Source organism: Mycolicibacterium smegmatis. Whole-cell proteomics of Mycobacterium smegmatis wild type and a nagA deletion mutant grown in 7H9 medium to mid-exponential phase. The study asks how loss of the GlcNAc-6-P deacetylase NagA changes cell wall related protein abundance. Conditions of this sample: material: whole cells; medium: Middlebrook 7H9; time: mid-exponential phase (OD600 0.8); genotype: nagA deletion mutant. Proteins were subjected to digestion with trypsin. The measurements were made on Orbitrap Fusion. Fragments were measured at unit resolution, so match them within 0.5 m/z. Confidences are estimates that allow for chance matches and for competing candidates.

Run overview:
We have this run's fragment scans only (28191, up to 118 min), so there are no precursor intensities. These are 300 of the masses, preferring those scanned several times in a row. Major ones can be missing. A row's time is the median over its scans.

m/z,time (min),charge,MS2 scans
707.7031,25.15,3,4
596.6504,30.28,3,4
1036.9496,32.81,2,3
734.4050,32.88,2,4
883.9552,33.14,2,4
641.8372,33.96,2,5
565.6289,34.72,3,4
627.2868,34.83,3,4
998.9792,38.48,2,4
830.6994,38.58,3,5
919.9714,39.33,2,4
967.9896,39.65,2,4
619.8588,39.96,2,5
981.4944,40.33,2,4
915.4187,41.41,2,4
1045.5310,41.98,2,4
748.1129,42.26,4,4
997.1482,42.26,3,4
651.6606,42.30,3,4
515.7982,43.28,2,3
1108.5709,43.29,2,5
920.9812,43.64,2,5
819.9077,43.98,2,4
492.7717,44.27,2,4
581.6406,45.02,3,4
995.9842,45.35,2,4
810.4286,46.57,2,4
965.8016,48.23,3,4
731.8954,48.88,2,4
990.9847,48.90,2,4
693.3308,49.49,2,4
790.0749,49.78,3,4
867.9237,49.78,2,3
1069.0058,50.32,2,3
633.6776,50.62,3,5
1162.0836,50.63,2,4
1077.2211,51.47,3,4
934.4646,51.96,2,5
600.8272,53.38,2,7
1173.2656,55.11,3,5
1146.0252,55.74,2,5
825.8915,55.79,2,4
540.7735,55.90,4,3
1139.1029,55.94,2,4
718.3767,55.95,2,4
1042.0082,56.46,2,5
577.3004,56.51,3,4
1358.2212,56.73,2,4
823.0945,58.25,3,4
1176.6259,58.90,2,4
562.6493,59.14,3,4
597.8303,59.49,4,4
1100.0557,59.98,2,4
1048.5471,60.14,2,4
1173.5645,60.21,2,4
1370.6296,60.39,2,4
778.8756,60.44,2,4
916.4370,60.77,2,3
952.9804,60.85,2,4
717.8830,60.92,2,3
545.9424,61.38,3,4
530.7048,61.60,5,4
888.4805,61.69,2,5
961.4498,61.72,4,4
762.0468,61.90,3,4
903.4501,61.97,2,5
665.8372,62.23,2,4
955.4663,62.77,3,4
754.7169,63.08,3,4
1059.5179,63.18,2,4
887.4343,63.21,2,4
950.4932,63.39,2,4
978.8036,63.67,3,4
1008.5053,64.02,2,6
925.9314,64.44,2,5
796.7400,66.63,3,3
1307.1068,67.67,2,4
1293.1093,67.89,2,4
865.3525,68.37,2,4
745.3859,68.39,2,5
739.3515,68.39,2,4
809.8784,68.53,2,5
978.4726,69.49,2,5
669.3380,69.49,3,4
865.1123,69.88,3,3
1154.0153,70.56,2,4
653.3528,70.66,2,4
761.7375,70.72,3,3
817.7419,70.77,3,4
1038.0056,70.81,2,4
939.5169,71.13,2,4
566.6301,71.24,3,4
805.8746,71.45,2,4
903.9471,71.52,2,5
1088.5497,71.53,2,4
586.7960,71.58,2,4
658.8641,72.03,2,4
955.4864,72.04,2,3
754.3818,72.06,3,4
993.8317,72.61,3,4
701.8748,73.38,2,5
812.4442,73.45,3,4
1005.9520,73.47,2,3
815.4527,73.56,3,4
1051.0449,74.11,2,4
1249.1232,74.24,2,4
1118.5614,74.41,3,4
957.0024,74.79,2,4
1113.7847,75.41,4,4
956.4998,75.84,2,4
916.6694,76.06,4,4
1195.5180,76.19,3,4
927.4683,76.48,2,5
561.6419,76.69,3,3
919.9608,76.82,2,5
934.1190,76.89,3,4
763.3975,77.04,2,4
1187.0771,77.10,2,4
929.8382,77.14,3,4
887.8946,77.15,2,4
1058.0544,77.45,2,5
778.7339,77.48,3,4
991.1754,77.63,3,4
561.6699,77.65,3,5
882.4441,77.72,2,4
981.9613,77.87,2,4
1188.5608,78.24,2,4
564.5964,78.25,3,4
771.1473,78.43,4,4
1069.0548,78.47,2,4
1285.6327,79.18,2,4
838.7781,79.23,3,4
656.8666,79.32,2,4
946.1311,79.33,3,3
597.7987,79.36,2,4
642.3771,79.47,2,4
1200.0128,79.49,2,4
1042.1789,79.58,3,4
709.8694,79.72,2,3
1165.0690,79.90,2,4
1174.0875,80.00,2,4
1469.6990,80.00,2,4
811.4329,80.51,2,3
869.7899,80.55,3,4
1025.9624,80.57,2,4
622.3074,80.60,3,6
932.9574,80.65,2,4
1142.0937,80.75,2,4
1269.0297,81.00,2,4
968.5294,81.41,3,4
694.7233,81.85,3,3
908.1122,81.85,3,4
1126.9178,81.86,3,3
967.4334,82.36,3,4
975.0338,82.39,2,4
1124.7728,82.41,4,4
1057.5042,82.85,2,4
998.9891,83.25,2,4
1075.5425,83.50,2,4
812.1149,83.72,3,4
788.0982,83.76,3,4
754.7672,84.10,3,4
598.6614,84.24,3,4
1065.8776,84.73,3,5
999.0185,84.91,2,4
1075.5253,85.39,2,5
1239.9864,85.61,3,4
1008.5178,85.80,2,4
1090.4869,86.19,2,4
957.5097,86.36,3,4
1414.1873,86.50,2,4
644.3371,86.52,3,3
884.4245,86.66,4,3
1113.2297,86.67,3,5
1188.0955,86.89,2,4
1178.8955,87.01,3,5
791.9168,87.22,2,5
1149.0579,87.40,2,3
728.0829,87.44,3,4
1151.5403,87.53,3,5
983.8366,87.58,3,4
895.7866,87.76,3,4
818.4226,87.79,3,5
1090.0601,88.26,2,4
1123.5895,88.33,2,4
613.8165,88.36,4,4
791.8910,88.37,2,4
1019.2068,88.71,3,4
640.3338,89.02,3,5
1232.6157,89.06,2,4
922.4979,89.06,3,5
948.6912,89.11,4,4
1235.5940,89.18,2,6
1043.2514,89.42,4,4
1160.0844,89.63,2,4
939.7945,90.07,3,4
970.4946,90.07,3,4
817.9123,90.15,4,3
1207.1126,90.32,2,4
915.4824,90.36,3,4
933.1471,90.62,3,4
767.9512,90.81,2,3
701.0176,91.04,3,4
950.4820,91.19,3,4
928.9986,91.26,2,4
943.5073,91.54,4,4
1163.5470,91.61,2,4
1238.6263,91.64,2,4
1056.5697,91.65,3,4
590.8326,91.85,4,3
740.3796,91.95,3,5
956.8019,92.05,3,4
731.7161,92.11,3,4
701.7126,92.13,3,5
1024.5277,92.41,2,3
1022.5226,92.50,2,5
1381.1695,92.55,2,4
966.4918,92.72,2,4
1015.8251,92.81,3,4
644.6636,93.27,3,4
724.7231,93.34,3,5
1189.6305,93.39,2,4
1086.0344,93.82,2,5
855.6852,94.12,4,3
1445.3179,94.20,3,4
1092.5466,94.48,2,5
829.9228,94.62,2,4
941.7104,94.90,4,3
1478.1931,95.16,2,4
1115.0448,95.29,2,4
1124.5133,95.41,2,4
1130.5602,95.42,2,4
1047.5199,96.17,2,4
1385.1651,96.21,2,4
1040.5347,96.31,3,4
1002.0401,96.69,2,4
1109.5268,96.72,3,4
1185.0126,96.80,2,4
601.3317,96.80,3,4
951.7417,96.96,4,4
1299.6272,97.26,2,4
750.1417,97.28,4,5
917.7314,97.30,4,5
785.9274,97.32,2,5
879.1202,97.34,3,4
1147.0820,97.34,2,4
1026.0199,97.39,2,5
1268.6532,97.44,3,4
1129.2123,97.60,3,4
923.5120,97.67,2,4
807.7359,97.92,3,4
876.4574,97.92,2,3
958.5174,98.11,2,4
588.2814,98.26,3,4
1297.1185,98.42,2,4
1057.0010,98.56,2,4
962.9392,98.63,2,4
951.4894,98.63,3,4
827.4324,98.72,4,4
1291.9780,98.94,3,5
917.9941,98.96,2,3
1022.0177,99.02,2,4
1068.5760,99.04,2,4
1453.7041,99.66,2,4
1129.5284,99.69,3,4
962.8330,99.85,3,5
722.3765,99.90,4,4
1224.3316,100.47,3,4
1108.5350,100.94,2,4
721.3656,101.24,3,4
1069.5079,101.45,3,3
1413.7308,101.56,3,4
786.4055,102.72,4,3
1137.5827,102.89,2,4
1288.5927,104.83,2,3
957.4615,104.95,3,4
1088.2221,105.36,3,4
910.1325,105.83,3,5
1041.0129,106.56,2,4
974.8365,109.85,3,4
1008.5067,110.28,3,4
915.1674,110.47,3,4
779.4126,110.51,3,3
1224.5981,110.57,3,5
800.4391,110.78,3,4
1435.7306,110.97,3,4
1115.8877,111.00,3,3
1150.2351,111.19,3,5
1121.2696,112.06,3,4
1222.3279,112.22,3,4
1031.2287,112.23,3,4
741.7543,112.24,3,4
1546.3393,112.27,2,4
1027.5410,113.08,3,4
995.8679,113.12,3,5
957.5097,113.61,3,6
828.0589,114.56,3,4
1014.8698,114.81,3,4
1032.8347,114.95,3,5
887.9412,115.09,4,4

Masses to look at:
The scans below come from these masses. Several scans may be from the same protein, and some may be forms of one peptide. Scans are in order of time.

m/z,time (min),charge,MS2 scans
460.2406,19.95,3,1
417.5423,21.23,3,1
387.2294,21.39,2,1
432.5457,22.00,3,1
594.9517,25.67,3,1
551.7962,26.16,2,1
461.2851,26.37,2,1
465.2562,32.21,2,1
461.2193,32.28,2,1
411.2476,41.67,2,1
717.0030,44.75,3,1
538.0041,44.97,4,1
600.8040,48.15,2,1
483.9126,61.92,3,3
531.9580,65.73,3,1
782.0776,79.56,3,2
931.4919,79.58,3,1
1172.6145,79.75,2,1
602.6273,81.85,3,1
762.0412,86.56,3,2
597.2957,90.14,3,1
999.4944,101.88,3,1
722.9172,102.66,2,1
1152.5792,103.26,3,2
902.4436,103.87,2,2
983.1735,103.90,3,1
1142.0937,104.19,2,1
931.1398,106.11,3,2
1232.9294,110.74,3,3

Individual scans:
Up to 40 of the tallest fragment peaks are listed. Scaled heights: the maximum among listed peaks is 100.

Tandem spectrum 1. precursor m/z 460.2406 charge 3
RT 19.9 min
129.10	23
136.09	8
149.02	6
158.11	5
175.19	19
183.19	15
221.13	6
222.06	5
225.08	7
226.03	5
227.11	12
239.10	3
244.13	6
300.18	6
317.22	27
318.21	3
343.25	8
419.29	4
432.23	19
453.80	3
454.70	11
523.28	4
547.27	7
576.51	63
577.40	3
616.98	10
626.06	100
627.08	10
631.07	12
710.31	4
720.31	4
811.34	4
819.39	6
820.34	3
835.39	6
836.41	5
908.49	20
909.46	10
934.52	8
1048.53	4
Assignments:
y1	175.19
y3	317.22
y4	432.23
y5	547.27
y6	710.31
y7	811.34
y8	908.49
y8 2+	454.70
y10 2+	576.51
y11 2+	626.06
y3-NH3	300.18
y11-H2O 2+	616.98
imm. Y	136.09
y8 isotope	909.46
Assignment: KVSRPTYDDAAR (99%)
Source protein: Thiamine pyrophosphate enzyme-like TPP-binding protein (MSMEI_4527, I7GCM1)

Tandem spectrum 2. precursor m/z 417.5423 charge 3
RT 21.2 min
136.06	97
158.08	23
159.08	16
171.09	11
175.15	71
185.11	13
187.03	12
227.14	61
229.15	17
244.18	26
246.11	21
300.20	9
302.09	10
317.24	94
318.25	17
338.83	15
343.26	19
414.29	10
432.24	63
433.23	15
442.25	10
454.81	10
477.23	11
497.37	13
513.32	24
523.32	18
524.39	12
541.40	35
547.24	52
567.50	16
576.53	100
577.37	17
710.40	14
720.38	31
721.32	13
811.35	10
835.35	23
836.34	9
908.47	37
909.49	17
Relative to scan 1, this peptide measures about 128.09 Da lighter. Shared peaks include scan 1's y3, y4, y5, y6, y7, y8, y8 2+ and y10 2+.
Assignments:
y1	175.15
y2	246.11
y3	317.24
y4	432.24
y5	547.24
y6	710.40
y7	811.35
y8	908.47
y8 2+	454.81
y10 2+	576.53
b2	187.03
b3	343.26
b5	541.40
y2-NH3	229.15
y3-NH3	300.20
y4-H2O	414.29
y10-H2O 2+	567.50
b5-H2O	523.32
imm. Y	136.06
y4 isotope	433.23
y8 isotope	909.49
Assignment: VSRPTYDDAAR (99%)
Source protein: Thiamine pyrophosphate enzyme-like TPP-binding protein (MSMEI_4527, I7GCM1)

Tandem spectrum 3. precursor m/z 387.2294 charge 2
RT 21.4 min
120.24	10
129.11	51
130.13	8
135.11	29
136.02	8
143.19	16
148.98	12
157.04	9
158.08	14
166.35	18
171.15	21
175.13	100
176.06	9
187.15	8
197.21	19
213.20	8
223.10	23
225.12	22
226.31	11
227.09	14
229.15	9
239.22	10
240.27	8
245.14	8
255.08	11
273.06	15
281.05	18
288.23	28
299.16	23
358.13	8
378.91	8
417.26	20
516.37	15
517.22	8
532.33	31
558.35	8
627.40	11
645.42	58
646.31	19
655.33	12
Assignments:
y1	175.13
y2	288.23
y4	516.37
b2	171.15
y1-H2O	157.04
y1-NH3	158.08
a2	143.19
Assignment: GLSEVLR (55%)
Source protein: Thiamine pyrophosphate enzyme-like TPP-binding protein (MSMEI_4527, I7GCM1), if the peptide is right

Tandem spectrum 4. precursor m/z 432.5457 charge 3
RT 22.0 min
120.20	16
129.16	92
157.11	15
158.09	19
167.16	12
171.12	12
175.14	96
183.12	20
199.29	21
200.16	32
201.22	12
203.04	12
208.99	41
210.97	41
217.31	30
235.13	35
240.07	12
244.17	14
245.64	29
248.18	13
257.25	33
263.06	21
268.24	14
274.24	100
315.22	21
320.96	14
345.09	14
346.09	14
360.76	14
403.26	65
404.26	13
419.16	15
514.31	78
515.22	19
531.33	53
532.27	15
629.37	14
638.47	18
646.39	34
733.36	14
Assignments:
y1	175.14
y2	274.24
y3	403.26
y4	531.33
y5	646.39
y6	733.36
b2	200.16
b3	315.22
y1-H2O	157.11
y4-NH3	514.31
y5-NH3	629.37
b2-NH3	183.12
y1-NH3 or b3 2+	158.09
imm. F	120.20
y3 isotope	404.26
y4-NH3 isotope	515.22
y4 isotope	532.27
Assignment: AKDFTSDQEVR (99%)
Source protein: Thiamine pyrophosphate enzyme-like TPP-binding protein (MSMEI_4527, I7GCM1)

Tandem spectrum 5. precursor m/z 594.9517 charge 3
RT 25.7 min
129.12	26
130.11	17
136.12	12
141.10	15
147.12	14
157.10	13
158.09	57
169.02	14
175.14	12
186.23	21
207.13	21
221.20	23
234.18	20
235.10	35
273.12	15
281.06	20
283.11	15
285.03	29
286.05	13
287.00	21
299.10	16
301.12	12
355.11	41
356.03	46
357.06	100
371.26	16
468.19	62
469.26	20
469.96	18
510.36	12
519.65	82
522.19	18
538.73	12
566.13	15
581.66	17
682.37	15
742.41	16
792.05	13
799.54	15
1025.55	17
Assignments:
y1	147.12
y2	234.18
y3	371.26
y4	468.19
y4 2+	235.10
y6	682.37
y9	1025.55
y13 2+	742.41
y14 2+	799.54
y1-H2O	129.12
b2-NH3	169.02
b3-NH3	283.11
a2	158.09
b2 or y3 2+	186.23
y10 2+ or y5	581.66
imm. Y	136.12
y4 isotope	469.26
Assignment: NANSAYHDEVTLPHSK (99%)
Source protein: Small ribosomal subunit protein uS8 (rpsH, A0QSG3)

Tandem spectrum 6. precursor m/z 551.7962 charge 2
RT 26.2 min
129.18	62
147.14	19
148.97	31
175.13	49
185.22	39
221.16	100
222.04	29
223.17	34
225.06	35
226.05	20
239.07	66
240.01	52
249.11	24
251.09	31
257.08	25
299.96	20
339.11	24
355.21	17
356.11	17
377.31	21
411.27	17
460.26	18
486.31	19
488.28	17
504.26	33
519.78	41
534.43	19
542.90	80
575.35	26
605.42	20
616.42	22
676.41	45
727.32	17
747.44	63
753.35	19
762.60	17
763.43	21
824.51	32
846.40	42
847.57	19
Assignments:
y1	175.13
y4	504.26
y5	575.35
y6	676.41
y7	747.44
y8	846.40
b2	257.08
b3	356.11
y4-H2O	486.31
b2-H2O	239.07
b3-NH3	339.11
precursor-H2O 2+	542.90
y8 isotope	847.57
Assignment: QQVATAIESR (99%)
Source protein: Thiamine pyrophosphate enzyme-like TPP-binding protein (MSMEI_4527, I7GCM1)

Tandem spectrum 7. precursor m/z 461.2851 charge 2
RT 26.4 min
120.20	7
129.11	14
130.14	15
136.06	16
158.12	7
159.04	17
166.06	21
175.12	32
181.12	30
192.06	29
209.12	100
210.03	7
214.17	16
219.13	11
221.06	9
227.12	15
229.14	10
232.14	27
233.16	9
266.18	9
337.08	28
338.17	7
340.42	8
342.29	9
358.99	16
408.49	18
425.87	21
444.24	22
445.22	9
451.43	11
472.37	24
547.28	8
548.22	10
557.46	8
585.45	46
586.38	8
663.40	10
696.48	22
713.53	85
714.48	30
Assignments:
y1	175.12
y4	472.37
y5	585.45
y6	713.53
y7 2+	425.87
b2	209.12
b3	337.08
y1-NH3	158.12
y2-NH3	229.14
y6-NH3	696.48
a2	181.12
y5 isotope	586.38
y6 isotope	714.48
Assignment: AHQILLAR (99%)
Source protein: Transcriptional regulator, MarR family protein (MSMEG_1492, A0QSI6)

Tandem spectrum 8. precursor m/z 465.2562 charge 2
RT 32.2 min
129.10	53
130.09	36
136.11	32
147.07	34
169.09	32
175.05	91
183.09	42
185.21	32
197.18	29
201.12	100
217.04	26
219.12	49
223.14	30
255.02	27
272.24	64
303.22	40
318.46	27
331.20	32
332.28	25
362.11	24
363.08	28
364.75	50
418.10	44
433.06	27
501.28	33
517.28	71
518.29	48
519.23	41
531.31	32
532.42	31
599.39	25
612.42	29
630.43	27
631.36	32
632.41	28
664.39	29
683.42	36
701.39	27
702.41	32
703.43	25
Assignments:
y1	175.05
y3	331.20
y5	517.28
y6	630.43
y7	701.39
b6	599.39
y6-H2O	612.42
a2	201.12
a3	272.24
Assignment: EVALADGVR (99%)
Source protein: Glutamine synthetase (glnA, A0R083)

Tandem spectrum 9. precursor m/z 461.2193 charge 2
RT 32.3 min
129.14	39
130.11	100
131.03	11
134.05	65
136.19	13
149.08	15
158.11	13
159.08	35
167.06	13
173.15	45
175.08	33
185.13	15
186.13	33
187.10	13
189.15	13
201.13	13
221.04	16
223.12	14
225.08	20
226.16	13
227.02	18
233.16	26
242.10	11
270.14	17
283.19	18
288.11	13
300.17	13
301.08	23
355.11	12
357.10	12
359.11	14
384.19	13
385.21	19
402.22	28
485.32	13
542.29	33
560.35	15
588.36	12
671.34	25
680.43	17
Assignments:
y1	134.05
y2	233.16
b2	186.13
b3	301.08
b4	402.22
b5	588.36
b3-H2O	283.19
b4-H2O	384.19
b4-NH3	385.21
b6-H2O	671.34
a2	158.11
imm. W	159.08
Assignment: GKDTWTVD (99%)
Source protein: Thiamine pyrophosphate enzyme-like TPP-binding protein (MSMEI_4527, I7GCM1)

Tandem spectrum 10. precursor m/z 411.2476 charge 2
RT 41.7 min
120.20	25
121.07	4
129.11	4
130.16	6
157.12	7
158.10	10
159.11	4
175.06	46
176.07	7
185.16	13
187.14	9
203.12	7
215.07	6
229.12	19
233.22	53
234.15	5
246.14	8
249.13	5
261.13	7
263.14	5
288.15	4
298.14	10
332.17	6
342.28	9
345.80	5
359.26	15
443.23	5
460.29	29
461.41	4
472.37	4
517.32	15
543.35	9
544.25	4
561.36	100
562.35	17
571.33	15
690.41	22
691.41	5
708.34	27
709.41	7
Assignments:
y1	175.06
y2	246.14
y3	359.26
y4	460.29
y5	561.36
y6	708.34
b2	261.13
y1-H2O	157.12
y1-NH3	158.10
y2-NH3	229.12
y3-NH3	342.28
y4-NH3	443.23
y5-H2O	543.35
y6-H2O	690.41
a2	233.22
imm. F	120.20
y4 isotope	461.41
y5 isotope	562.35
y6 isotope	709.41
Assignment: LFTTLAR (99%)
Source protein: Glutathione S-transferase (MSMEG_5695, A0R440)

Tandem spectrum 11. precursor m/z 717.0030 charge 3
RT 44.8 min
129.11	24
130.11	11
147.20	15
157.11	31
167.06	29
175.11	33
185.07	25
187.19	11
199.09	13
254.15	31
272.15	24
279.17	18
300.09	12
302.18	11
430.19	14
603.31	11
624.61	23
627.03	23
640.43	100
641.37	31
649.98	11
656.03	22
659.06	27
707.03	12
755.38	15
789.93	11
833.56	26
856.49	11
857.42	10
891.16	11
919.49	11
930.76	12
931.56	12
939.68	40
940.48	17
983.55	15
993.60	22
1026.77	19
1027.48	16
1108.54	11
Assignments:
y1	175.11
y4	430.19
y6	640.43
y8	856.49
y9	993.60
y10	1108.54
y14 2+	789.93
y15 2+	833.56
y16 2+	891.16
y17 2+	939.68
y18 3+	656.03
y19 2+	1026.77
b2	185.07
b3	272.15
b2-H2O	167.06
b3-H2O	254.15
a2 or y1-H2O	157.11
y12 2+ or b19 3+	659.06
y7 or b14 2+	755.38
y6 isotope	641.37
Assignment: PSSPDSFDHADHTDPIALAR (99%)
Source protein: Transcriptional regulator, MarR family protein (MSMEG_1492, A0QSI6)

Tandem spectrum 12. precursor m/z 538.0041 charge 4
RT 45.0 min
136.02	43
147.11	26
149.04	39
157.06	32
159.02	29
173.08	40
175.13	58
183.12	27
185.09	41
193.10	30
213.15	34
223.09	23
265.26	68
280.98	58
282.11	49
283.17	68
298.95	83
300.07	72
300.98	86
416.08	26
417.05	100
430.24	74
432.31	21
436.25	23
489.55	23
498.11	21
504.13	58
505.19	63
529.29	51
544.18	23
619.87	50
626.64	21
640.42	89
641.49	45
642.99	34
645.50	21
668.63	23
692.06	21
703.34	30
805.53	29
The same neutral mass as scan 11, in a different charge state and at about the same time. The peaks in common include scan 11's b2, y1, y4 and y6.
Assignments:
y1	175.13
y4	430.24
y6	640.42
y17 3+	626.64
b2	185.09
b14 3+	504.13
a2 or y1-H2O	157.06
y6 isotope	641.49
Assignment: PSSPDSFDHADHTDPIALAR (90%)
Source protein: Transcriptional regulator, MarR family protein (MSMEG_1492, A0QSI6)

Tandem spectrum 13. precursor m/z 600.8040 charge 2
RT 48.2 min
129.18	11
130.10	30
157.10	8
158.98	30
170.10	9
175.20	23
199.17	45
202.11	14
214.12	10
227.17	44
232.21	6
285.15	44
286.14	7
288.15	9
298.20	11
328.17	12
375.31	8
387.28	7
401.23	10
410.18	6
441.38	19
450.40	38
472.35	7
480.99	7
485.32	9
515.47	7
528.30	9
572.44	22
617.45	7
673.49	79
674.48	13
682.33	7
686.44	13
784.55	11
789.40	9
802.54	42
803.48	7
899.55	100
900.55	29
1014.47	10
Assignments:
y1	175.20
y2	288.15
y3	387.28
y4	515.47
y5	572.44
y6	673.49
y7	802.54
y8	899.55
y8 2+	450.40
y9	1014.47
b4	528.30
b6	686.44
y1-H2O	157.10
y7-H2O	784.55
y8-H2O 2+	441.38
y6 isotope	674.48
y7 isotope	803.48
y8 isotope	900.55
Assignment: WDPETGQVIR (99%)
Source protein: UPF0336 protein MSMEI_1304 (MSMEI_1304, I7FFY1)

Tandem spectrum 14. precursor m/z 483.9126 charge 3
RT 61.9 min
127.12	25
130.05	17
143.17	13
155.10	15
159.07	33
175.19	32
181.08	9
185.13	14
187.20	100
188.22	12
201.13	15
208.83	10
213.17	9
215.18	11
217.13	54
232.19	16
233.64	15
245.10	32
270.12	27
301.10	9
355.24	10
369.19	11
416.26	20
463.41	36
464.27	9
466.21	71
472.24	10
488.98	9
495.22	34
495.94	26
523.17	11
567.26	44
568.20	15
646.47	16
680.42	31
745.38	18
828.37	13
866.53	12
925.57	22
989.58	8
Assignments:
y1	175.19
y2	232.19
y3	369.19
y3 2+	185.13
y4	466.21
y4 2+	233.64
y5	567.26
y6	680.42
y7	866.53
b2	155.10
b3	270.12
y2-NH3	215.18
a2	127.12
a4	355.24
imm. W	159.07
y5 isotope	568.20
Assignment: GPDLSNWLTPHGR (99%)
Source protein: Glutathione S-transferase (MSMEG_5695, A0R440)

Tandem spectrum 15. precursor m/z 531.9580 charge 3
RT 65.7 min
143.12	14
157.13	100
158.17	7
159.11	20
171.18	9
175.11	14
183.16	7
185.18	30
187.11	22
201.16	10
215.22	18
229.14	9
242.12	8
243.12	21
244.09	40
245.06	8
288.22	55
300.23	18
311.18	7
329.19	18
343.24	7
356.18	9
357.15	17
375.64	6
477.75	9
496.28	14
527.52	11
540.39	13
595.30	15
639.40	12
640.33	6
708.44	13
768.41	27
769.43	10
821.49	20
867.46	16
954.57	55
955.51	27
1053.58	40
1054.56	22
Assignments:
y1	175.11
y2	288.22
y4	540.39
y5	639.40
y6	768.41
y7	867.46
y8	954.57
y8 2+	477.75
y9	1053.58
y9 2+	527.52
b2	185.18
b3	300.23
a4	343.24
a2 or y1-H2O	157.13
y6 isotope	769.43
Assignment: AIDAGIVSVEVHDLR (99%)
Source protein: tRNA (guanine-N(1)-)-methyltransferase (trmD, A0QV40)

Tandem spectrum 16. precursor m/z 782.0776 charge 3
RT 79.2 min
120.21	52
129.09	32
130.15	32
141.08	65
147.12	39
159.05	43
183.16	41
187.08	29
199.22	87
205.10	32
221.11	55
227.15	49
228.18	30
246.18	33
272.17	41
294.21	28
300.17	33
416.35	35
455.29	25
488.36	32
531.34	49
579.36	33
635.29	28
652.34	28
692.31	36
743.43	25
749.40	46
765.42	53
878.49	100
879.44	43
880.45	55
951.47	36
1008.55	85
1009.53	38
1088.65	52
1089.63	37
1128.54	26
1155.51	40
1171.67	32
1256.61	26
Assignments:
y1	147.12
y2	246.18
y4	416.35
y5	579.36
y7	765.42
y8	880.45
y9	951.47
y10	1008.55
y11	1155.51
y12	1256.61
b2	227.15
b6	692.31
b7	749.40
b8	878.49
b9 2+	488.36
b10	1088.65
y1-H2O	129.09
a2	199.22
imm. F	120.21
b8 isotope	879.44
y10 isotope	1009.53
b10 isotope	1089.63
Assignment: LINLTHGEPITFGADGEYAVVK (99%)
Source protein: Thiamine pyrophosphate enzyme-like TPP-binding protein (MSMEI_4527, I7GCM1)

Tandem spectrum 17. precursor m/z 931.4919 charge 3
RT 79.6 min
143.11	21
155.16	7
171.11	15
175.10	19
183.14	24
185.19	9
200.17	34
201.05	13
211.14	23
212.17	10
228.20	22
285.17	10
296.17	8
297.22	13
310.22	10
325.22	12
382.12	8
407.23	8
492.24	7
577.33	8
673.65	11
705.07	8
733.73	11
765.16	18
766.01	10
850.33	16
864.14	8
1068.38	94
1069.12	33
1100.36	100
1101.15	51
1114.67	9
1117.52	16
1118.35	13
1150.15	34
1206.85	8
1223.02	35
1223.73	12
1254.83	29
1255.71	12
Assignments:
y1	175.10
y7	733.73
y11	1114.67
y14 2+	765.16
y20 2+	1100.36
y23 2+	1254.83
b2	171.11
b3	285.17
b4	382.12
b6-NH3	577.33
b7-H2O	673.65
a2 or b3 2+	143.11
Assignment: GLNPIVPVVIM[Oxidation]DEREPGNITASEAVR (90%)
Source protein: Beta-glucoside-specific EII permease (MSMEG_2117, A0QU87)

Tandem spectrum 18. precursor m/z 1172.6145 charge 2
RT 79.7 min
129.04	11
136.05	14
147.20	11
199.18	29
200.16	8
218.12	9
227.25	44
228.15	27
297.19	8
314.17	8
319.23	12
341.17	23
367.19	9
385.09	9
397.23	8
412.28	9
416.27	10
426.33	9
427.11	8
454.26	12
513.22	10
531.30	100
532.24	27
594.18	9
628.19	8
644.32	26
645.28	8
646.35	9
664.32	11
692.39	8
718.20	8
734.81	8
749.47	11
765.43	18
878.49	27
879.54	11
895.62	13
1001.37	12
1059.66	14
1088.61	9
The same neutral mass as scan 16, in a different charge state. Shared peaks include that scan's b2, b6, b7, b8, b10, y1, y4 and y7.
Assignments:
y1	147.20
y4	416.27
y7	765.43
y17 2+	895.62
y20 2+	1059.66
b2	227.25
b3	341.17
b4	454.26
b6	692.39
b7	749.47
b8	878.49
b10	1088.61
y1-H2O	129.04
a2	199.18
a4	426.33
imm. Y	136.05
b8 isotope	879.54
Assignment: LINLTHGEPITFGADGEYAVVK (99%)
Source protein: Thiamine pyrophosphate enzyme-like TPP-binding protein (MSMEI_4527, I7GCM1)

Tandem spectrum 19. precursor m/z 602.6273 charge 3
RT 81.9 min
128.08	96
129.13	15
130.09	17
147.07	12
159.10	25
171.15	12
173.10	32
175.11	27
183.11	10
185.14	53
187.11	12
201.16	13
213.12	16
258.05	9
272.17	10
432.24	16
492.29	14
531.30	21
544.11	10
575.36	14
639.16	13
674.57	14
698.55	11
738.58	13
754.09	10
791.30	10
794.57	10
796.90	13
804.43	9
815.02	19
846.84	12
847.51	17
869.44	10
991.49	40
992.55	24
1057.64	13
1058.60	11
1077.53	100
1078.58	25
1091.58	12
Assignments:
y1	175.11
y4	492.29
y7	869.44
y14 2+	846.84
b2	201.16
y13-H2O 2+	794.57
b2-H2O	183.11
b10-H2O 2+	575.36
a2	173.10
Assignment: LSEQNLDHMVM[Oxidation]GIFR (98%)
Source protein: Thiamine pyrophosphate enzyme-like TPP-binding protein (MSMEI_4527, I7GCM1)

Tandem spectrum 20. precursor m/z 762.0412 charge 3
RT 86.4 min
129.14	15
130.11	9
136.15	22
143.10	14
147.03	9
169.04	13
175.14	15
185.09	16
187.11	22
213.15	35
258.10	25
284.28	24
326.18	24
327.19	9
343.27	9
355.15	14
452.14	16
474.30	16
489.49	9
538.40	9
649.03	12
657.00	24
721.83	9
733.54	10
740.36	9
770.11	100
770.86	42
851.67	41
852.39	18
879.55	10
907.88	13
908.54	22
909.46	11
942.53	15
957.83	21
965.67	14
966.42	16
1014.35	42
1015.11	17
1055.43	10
Assignments:
y1	175.14
y4	474.30
y11 2+	657.00
y12 2+	721.83
y13 2+	770.11
y14 2+	851.67
y15 2+	907.88
y16 2+	965.67
y17 2+	1014.35
b2	187.11
b3	258.10
b4	355.15
b19 2+	1055.43
b2-H2O	169.04
b5-H2O	452.14
imm. Y	136.15
Assignment: EGAPDLYPEPLRDEIDEVAR (99%)
Source protein: Glutathione S-transferase (MSMEG_5695, A0R440)

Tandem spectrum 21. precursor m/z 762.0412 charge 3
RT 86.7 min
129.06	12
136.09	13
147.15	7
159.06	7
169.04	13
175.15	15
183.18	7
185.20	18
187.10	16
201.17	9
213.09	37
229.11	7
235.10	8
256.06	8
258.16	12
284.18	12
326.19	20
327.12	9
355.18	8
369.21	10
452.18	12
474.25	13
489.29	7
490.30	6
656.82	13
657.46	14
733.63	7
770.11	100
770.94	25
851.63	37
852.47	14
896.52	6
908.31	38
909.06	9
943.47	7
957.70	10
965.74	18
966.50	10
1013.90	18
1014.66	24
Same precursor as scan 20 and at about the same time. Shared peaks include that scan's y1, y4, y11 2+, y13 2+, y14 2+, y15 2+, y16 2+ and y17 2+.
Assignments:
y1	175.15
y4	474.25
y11 2+	656.82
y13 2+	770.11
y14 2+	851.63
y15 2+	908.31
y16 2+	965.74
y17 2+	1013.90
b2	187.10
b3	258.16
b4	355.18
y2-NH3	229.11
b2-H2O	169.04
b5-H2O	452.18
a2	159.06
imm. Y	136.09
Assignment: EGAPDLYPEPLRDEIDEVAR (90%)
Source protein: Glutathione S-transferase (MSMEG_5695, A0R440)

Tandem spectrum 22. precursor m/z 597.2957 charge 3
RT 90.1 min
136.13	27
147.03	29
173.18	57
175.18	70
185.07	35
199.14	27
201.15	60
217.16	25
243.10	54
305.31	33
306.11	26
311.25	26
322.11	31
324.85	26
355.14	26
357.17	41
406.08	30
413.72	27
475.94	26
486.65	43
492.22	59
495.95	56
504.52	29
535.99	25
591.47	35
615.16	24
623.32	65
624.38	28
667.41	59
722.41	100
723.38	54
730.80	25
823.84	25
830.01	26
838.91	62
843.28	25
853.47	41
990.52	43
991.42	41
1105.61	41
Against scan 19, this peptide measures about 15.99 Da lighter. Recurring here: scan 19's b2, y1 and y4. Shifted by that mass, divided by the ion's charge: scan 19's y7 to 853.47, y14 2+ to 838.91.
Assignments:
y1	175.18
y2	322.11
y4	492.22
y5	623.32
y6	722.41
y7	853.47
y8	990.52
y8 2+	495.95
y9	1105.61
y12 2+	730.80
y14 2+	838.91
b2	201.15
y14-H2O 2+	830.01
a2	173.18
precursor-H2O 3+	591.47
y5 isotope	624.38
y6 isotope	723.38
Assignment: LSEQNLDHMVMGIFR (99%)
Source protein: Thiamine pyrophosphate enzyme-like TPP-binding protein (MSMEI_4527, I7GCM1)

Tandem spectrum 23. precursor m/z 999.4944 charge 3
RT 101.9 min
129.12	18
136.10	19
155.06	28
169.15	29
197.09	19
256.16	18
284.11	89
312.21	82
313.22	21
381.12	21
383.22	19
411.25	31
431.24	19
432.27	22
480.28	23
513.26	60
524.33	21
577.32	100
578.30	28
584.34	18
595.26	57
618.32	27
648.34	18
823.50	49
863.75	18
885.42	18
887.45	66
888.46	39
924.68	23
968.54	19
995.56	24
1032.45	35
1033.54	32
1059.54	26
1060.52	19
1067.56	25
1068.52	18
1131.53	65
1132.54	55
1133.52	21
Assignments:
y3	480.28
y4	577.32
y5	648.34
y8	887.45
y10	1059.54
b3	432.27
b8	885.42
b9	1032.45
b10	1131.53
b16 2+	863.75
y1-H2O	129.12
y18-H2O 2+	924.68
y4 isotope	578.30
y8 isotope	888.46
y10 isotope	1060.52
b10 isotope	1132.54
Assignment: FM[Oxidation]HPGDALFVPGEPVDVLATPAAAPWM[Oxidation]K (90%)
Source protein: Beta-lactamase-like protein (MSMEI_5676, I7GEX7)

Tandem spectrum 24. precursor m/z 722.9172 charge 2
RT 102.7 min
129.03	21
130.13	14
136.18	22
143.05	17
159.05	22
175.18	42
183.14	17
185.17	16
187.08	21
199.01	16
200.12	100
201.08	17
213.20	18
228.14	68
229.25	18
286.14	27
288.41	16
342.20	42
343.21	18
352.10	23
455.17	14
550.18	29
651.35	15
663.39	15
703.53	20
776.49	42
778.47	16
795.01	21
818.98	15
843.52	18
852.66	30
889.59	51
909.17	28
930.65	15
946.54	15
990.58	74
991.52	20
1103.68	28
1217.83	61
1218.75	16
Assignments:
y1	175.18
y4	550.18
y5	663.39
y6	776.49
y7	889.59
y8	990.58
y9	1103.68
y10	1217.83
b2	228.14
b3	342.20
b4	455.17
b6-H2O	651.35
a2	200.12
y8 isotope	991.52
y10 isotope	1218.75
Assignment: NINITILLFNNR (99%)
Source protein: Thiamine pyrophosphate enzyme-like TPP-binding protein (MSMEI_4527, I7GCM1)

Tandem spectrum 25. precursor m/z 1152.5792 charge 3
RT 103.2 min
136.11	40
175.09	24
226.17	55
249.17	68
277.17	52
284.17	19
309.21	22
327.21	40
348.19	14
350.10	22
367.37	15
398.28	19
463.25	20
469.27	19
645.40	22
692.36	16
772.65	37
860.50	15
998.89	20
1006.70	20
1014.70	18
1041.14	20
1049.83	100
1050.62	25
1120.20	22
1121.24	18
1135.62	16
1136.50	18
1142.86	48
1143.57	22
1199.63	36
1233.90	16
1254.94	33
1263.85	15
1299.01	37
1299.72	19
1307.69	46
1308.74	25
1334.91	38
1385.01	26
Assignments:
y1	175.09
y6	645.40
y9	1006.70
y10	1135.62
y12	1307.69
y14 2+	772.65
y19 2+	1049.83
y21 2+	1142.86
y26 2+	1385.01
y28 3+	998.89
b2	277.17
b3	348.19
b4	463.25
b8	860.50
a2	249.17
y24 2+ or b24 2+	1299.01
imm. Y	136.11
y12 isotope	1308.74
Assignment: LYADPQTAAQLGEPWTAVHVGDEFTIGSINVR (90%)
Source protein: Beta-lactamase-like protein (MSMEI_5676, I7GEX7)

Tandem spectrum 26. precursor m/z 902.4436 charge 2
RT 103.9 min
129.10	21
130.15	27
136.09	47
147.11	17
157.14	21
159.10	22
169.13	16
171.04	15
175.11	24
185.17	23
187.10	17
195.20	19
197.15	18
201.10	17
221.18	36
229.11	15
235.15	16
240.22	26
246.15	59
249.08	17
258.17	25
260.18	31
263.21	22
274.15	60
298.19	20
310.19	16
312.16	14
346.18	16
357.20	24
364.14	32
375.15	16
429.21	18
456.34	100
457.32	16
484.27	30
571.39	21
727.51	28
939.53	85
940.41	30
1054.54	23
Assignments:
y1	147.11
y2	260.18
y4	456.34
y5	571.39
y7	727.51
y9	939.53
y10	1054.54
b2	274.15
b3	375.15
y1-H2O	129.10
y1-NH3	130.15
b3-H2O	357.20
a2	246.15
imm. W	159.10
y4 isotope	457.32
y9 isotope	940.41
Assignment: SWTFDLDPDGVDPVLK (99%)
Source protein: Glutathione S-transferase (MSMEG_5695, A0R440)

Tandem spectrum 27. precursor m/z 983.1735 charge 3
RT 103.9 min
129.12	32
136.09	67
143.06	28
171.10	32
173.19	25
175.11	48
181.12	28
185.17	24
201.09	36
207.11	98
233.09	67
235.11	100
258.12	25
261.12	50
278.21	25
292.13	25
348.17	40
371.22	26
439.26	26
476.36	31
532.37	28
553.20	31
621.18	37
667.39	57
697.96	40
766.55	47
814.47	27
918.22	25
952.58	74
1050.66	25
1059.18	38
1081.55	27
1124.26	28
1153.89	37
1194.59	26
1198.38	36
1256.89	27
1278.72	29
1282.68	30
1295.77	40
Assignments:
y1	175.11
y4	553.20
y5	667.39
y6	766.55
y7	952.58
y9	1194.59
y10	1295.77
y18 2+	1059.18
b2	235.11
b3	348.17
b5	476.36
b12	1282.68
b22 2+	1198.38
y10-NH3	1278.72
b8-NH3	814.47
a2	207.11
imm. Y	136.09
Assignment: SFIAGILEHANEISAVTNQWVNSYKR (99%)
Source protein: Glutamine synthetase (glnA, A0R083)

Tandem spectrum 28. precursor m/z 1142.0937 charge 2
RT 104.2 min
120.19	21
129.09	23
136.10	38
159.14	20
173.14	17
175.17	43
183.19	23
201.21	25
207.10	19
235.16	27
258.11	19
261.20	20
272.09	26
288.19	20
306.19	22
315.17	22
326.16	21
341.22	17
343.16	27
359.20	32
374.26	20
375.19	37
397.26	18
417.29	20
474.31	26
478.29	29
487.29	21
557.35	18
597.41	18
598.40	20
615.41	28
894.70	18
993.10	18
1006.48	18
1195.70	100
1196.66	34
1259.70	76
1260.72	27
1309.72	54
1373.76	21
Assignments:
y1	175.17
y3	359.20
y4	487.29
y5	615.41
y11	1259.70
y12	1373.76
b2	235.16
b3	306.19
y3-H2O	341.22
y5-H2O	597.41
y5-NH3	598.40
b4-H2O	375.19
b10-H2O	1006.48
a2	207.10
a5	478.29
y2 or b3-H2O	288.19
imm. F	120.19
y11 isotope	1260.72
Assignment: YAASLSGFLNPSSLLM[Oxidation]QQAIR (90%)
Source protein: Secreted antigen 85-A FbpA (fbpA, I7GAR2)

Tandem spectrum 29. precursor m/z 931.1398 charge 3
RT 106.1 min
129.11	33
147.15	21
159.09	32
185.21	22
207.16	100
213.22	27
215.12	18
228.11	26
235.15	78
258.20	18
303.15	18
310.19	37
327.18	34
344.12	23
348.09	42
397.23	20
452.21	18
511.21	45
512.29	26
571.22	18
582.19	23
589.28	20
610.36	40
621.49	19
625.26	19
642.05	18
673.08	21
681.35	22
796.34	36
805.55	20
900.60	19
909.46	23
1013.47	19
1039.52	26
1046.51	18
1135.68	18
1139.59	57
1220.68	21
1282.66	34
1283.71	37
Compared with scan 27, the neutral mass is about 156.10 Da lighter. Recurring here: scan 27's b2, b3 and b12. Moved by the same mass: scan 27's y4 to 397.23 (y3 here), y5 to 511.21 (y4 here), y6 to 610.36 (y5 here), y7 to 796.34 (y6 here), y10 to 1139.59 (y9 here).
Assignments:
y1	147.15
y2	310.19
y3	397.23
y4	511.21
y5	610.36
y6	796.34
y9	1139.59
b2	235.15
b3	348.09
b6	589.28
b10	1039.52
b12	1282.66
b12 2+	642.05
y1-H2O	129.11
y10-H2O	1220.68
b11-H2O	1135.68
a2	207.16
imm. W	159.09
Assignment: SFIAGILEHANEISAVTNQWVNSYK (99%)
Source protein: Glutamine synthetase (glnA, A0R083)

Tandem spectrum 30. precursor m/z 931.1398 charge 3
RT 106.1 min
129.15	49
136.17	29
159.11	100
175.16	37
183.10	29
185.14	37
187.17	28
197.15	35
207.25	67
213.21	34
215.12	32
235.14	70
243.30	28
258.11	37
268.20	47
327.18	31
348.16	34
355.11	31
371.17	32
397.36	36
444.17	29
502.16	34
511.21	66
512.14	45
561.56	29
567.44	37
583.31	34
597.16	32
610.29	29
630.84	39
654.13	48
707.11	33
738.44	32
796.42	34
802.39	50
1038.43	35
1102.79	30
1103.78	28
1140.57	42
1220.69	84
The same precursor as scan 29 and at about the same time. Shared peaks include scan 29's b2, b3, y3, y4, y5 and y6.
Assignments:
y3	397.36
y4	511.21
y5	610.29
y6	796.42
y8	1038.43
b2	235.14
b3	348.16
y1-H2O	129.15
a2	207.25
imm. Y	136.17
imm. W	159.11
Assignment: SFIAGILEHANEISAVTNQWVNSYK (90%)
Source protein: Glutamine synthetase (glnA, A0R083)

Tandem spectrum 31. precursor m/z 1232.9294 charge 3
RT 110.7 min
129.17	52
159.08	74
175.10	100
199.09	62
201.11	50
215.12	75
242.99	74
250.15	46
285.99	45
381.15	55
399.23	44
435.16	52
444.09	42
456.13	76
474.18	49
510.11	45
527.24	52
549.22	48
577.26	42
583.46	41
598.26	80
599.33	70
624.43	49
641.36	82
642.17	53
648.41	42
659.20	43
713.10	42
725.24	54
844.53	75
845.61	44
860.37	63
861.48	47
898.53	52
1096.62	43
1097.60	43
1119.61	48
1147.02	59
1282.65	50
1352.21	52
Assignments:
y1	175.10
y3	435.16
y4	598.26
y5	713.10
y6	860.37
y8	1096.62
y10	1282.65
b2	242.99
b6	641.36
a2	215.12
Assignment: ELPTSLGNALESM[Oxidation]ENSELVAEALGEHVFDYFLR (90%)
Source protein: Glutamine synthetase (glnA, A0R083)

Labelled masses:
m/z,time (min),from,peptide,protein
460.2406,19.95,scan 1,KVSRPTYDDAAR,Thiamine pyrophosphate enzyme-like TPP-binding protein (I7GCM1)
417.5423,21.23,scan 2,VSRPTYDDAAR,Thiamine pyrophosphate enzyme-like TPP-binding protein (I7GCM1)
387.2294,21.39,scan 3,GLSEVLR (uncertain),"Thiamine pyrophosphate enzyme-like TPP-binding protein (I7GCM1), if the peptide is right"
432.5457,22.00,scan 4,AKDFTSDQEVR,Thiamine pyrophosphate enzyme-like TPP-binding protein (I7GCM1)
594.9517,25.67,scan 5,NANSAYHDEVTLPHSK,rpsH
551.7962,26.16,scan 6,QQVATAIESR,Thiamine pyrophosphate enzyme-like TPP-binding protein (I7GCM1)
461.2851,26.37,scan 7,AHQILLAR,"Transcriptional regulator, MarR family protein (A0QSI6)"
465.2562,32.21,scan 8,EVALADGVR,glnA
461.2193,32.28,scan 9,GKDTWTVD,Thiamine pyrophosphate enzyme-like TPP-binding protein (I7GCM1)
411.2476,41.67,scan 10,LFTTLAR,Glutathione S-transferase (A0R440)
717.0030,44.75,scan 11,PSSPDSFDHADHTDPIALAR,"Transcriptional regulator, MarR family protein (A0QSI6)"
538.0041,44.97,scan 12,PSSPDSFDHADHTDPIALAR,"Transcriptional regulator, MarR family protein (A0QSI6)"
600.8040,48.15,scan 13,WDPETGQVIR,UPF0336 protein MSMEI_1304 (I7FFY1)
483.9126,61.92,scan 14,GPDLSNWLTPHGR,Glutathione S-transferase (A0R440)
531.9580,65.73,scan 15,AIDAGIVSVEVHDLR,trmD
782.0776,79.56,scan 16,LINLTHGEPITFGADGEYAVVK,Thiamine pyrophosphate enzyme-like TPP-binding protein (I7GCM1)
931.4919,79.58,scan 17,GLNPIVPVVIM[Oxidation]DEREPGNITASEAVR,Beta-glucoside-specific EII permease (A0QU87)
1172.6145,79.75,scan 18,LINLTHGEPITFGADGEYAVVK,Thiamine pyrophosphate enzyme-like TPP-binding protein (I7GCM1)
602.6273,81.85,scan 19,LSEQNLDHMVM[Oxidation]GIFR,Thiamine pyrophosphate enzyme-like TPP-binding protein (I7GCM1)
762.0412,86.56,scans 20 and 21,EGAPDLYPEPLRDEIDEVAR,Glutathione S-transferase (A0R440)
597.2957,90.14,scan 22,LSEQNLDHMVMGIFR,Thiamine pyrophosphate enzyme-like TPP-binding protein (I7GCM1)
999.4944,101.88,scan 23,FM[Oxidation]HPGDALFVPGEPVDVLATPAAAPWM[Oxidation]K,Beta-lactamase-like protein (I7GEX7)
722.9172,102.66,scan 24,NINITILLFNNR,Thiamine pyrophosphate enzyme-like TPP-binding protein (I7GCM1)
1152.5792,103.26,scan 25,LYADPQTAAQLGEPWTAVHVGDEFTIGSINVR,Beta-lactamase-like protein (I7GEX7)
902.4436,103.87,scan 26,SWTFDLDPDGVDPVLK,Glutathione S-transferase (A0R440)
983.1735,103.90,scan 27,SFIAGILEHANEISAVTNQWVNSYKR,glnA
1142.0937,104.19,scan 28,YAASLSGFLNPSSLLM[Oxidation]QQAIR,fbpA
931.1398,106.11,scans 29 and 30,SFIAGILEHANEISAVTNQWVNSYK,glnA
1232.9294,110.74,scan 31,ELPTSLGNALESM[Oxidation]ENSELVAEALGEHVFDYFLR,glnA

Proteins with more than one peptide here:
- Scans 1, 2, 4, 6, 9, 16, 18, 19, 22 and 24: 8 peptides of Thiamine pyrophosphate enzyme-like TPP-binding protein (MSMEI_4527, I7GCM1). These scans cover residues 31-41, 137-148, 246-267, 304-340 and 353-360 of its 360 residues. Scan 3 may belong here too.
- Scans 7, 11 and 12: 2 peptides of Transcriptional regulator, MarR family protein (MSMEG_1492, A0QSI6). These scans cover residues 2-21 and 45-52 of its 173 residues.
- Scans 8, 27, 29, 30 and 31: 4 peptides of Glutamine synthetase (glnA, A0R083). These scans cover residues 220-228, 273-298 and 390-422 of its 446 residues.
- Scans 10, 14, 20, 21 and 26: 4 peptides of Glutathione S-transferase (MSMEG_5695, A0R440). These scans cover residues 83-98, 152-171, 229-235 and 299-311 of its 341 residues.
- Scans 23 and 25: 2 peptides of Beta-lactamase-like protein (MSMEI_5676, I7GEX7). These scans cover residues 124-155 and 187-214 of its 269 residues.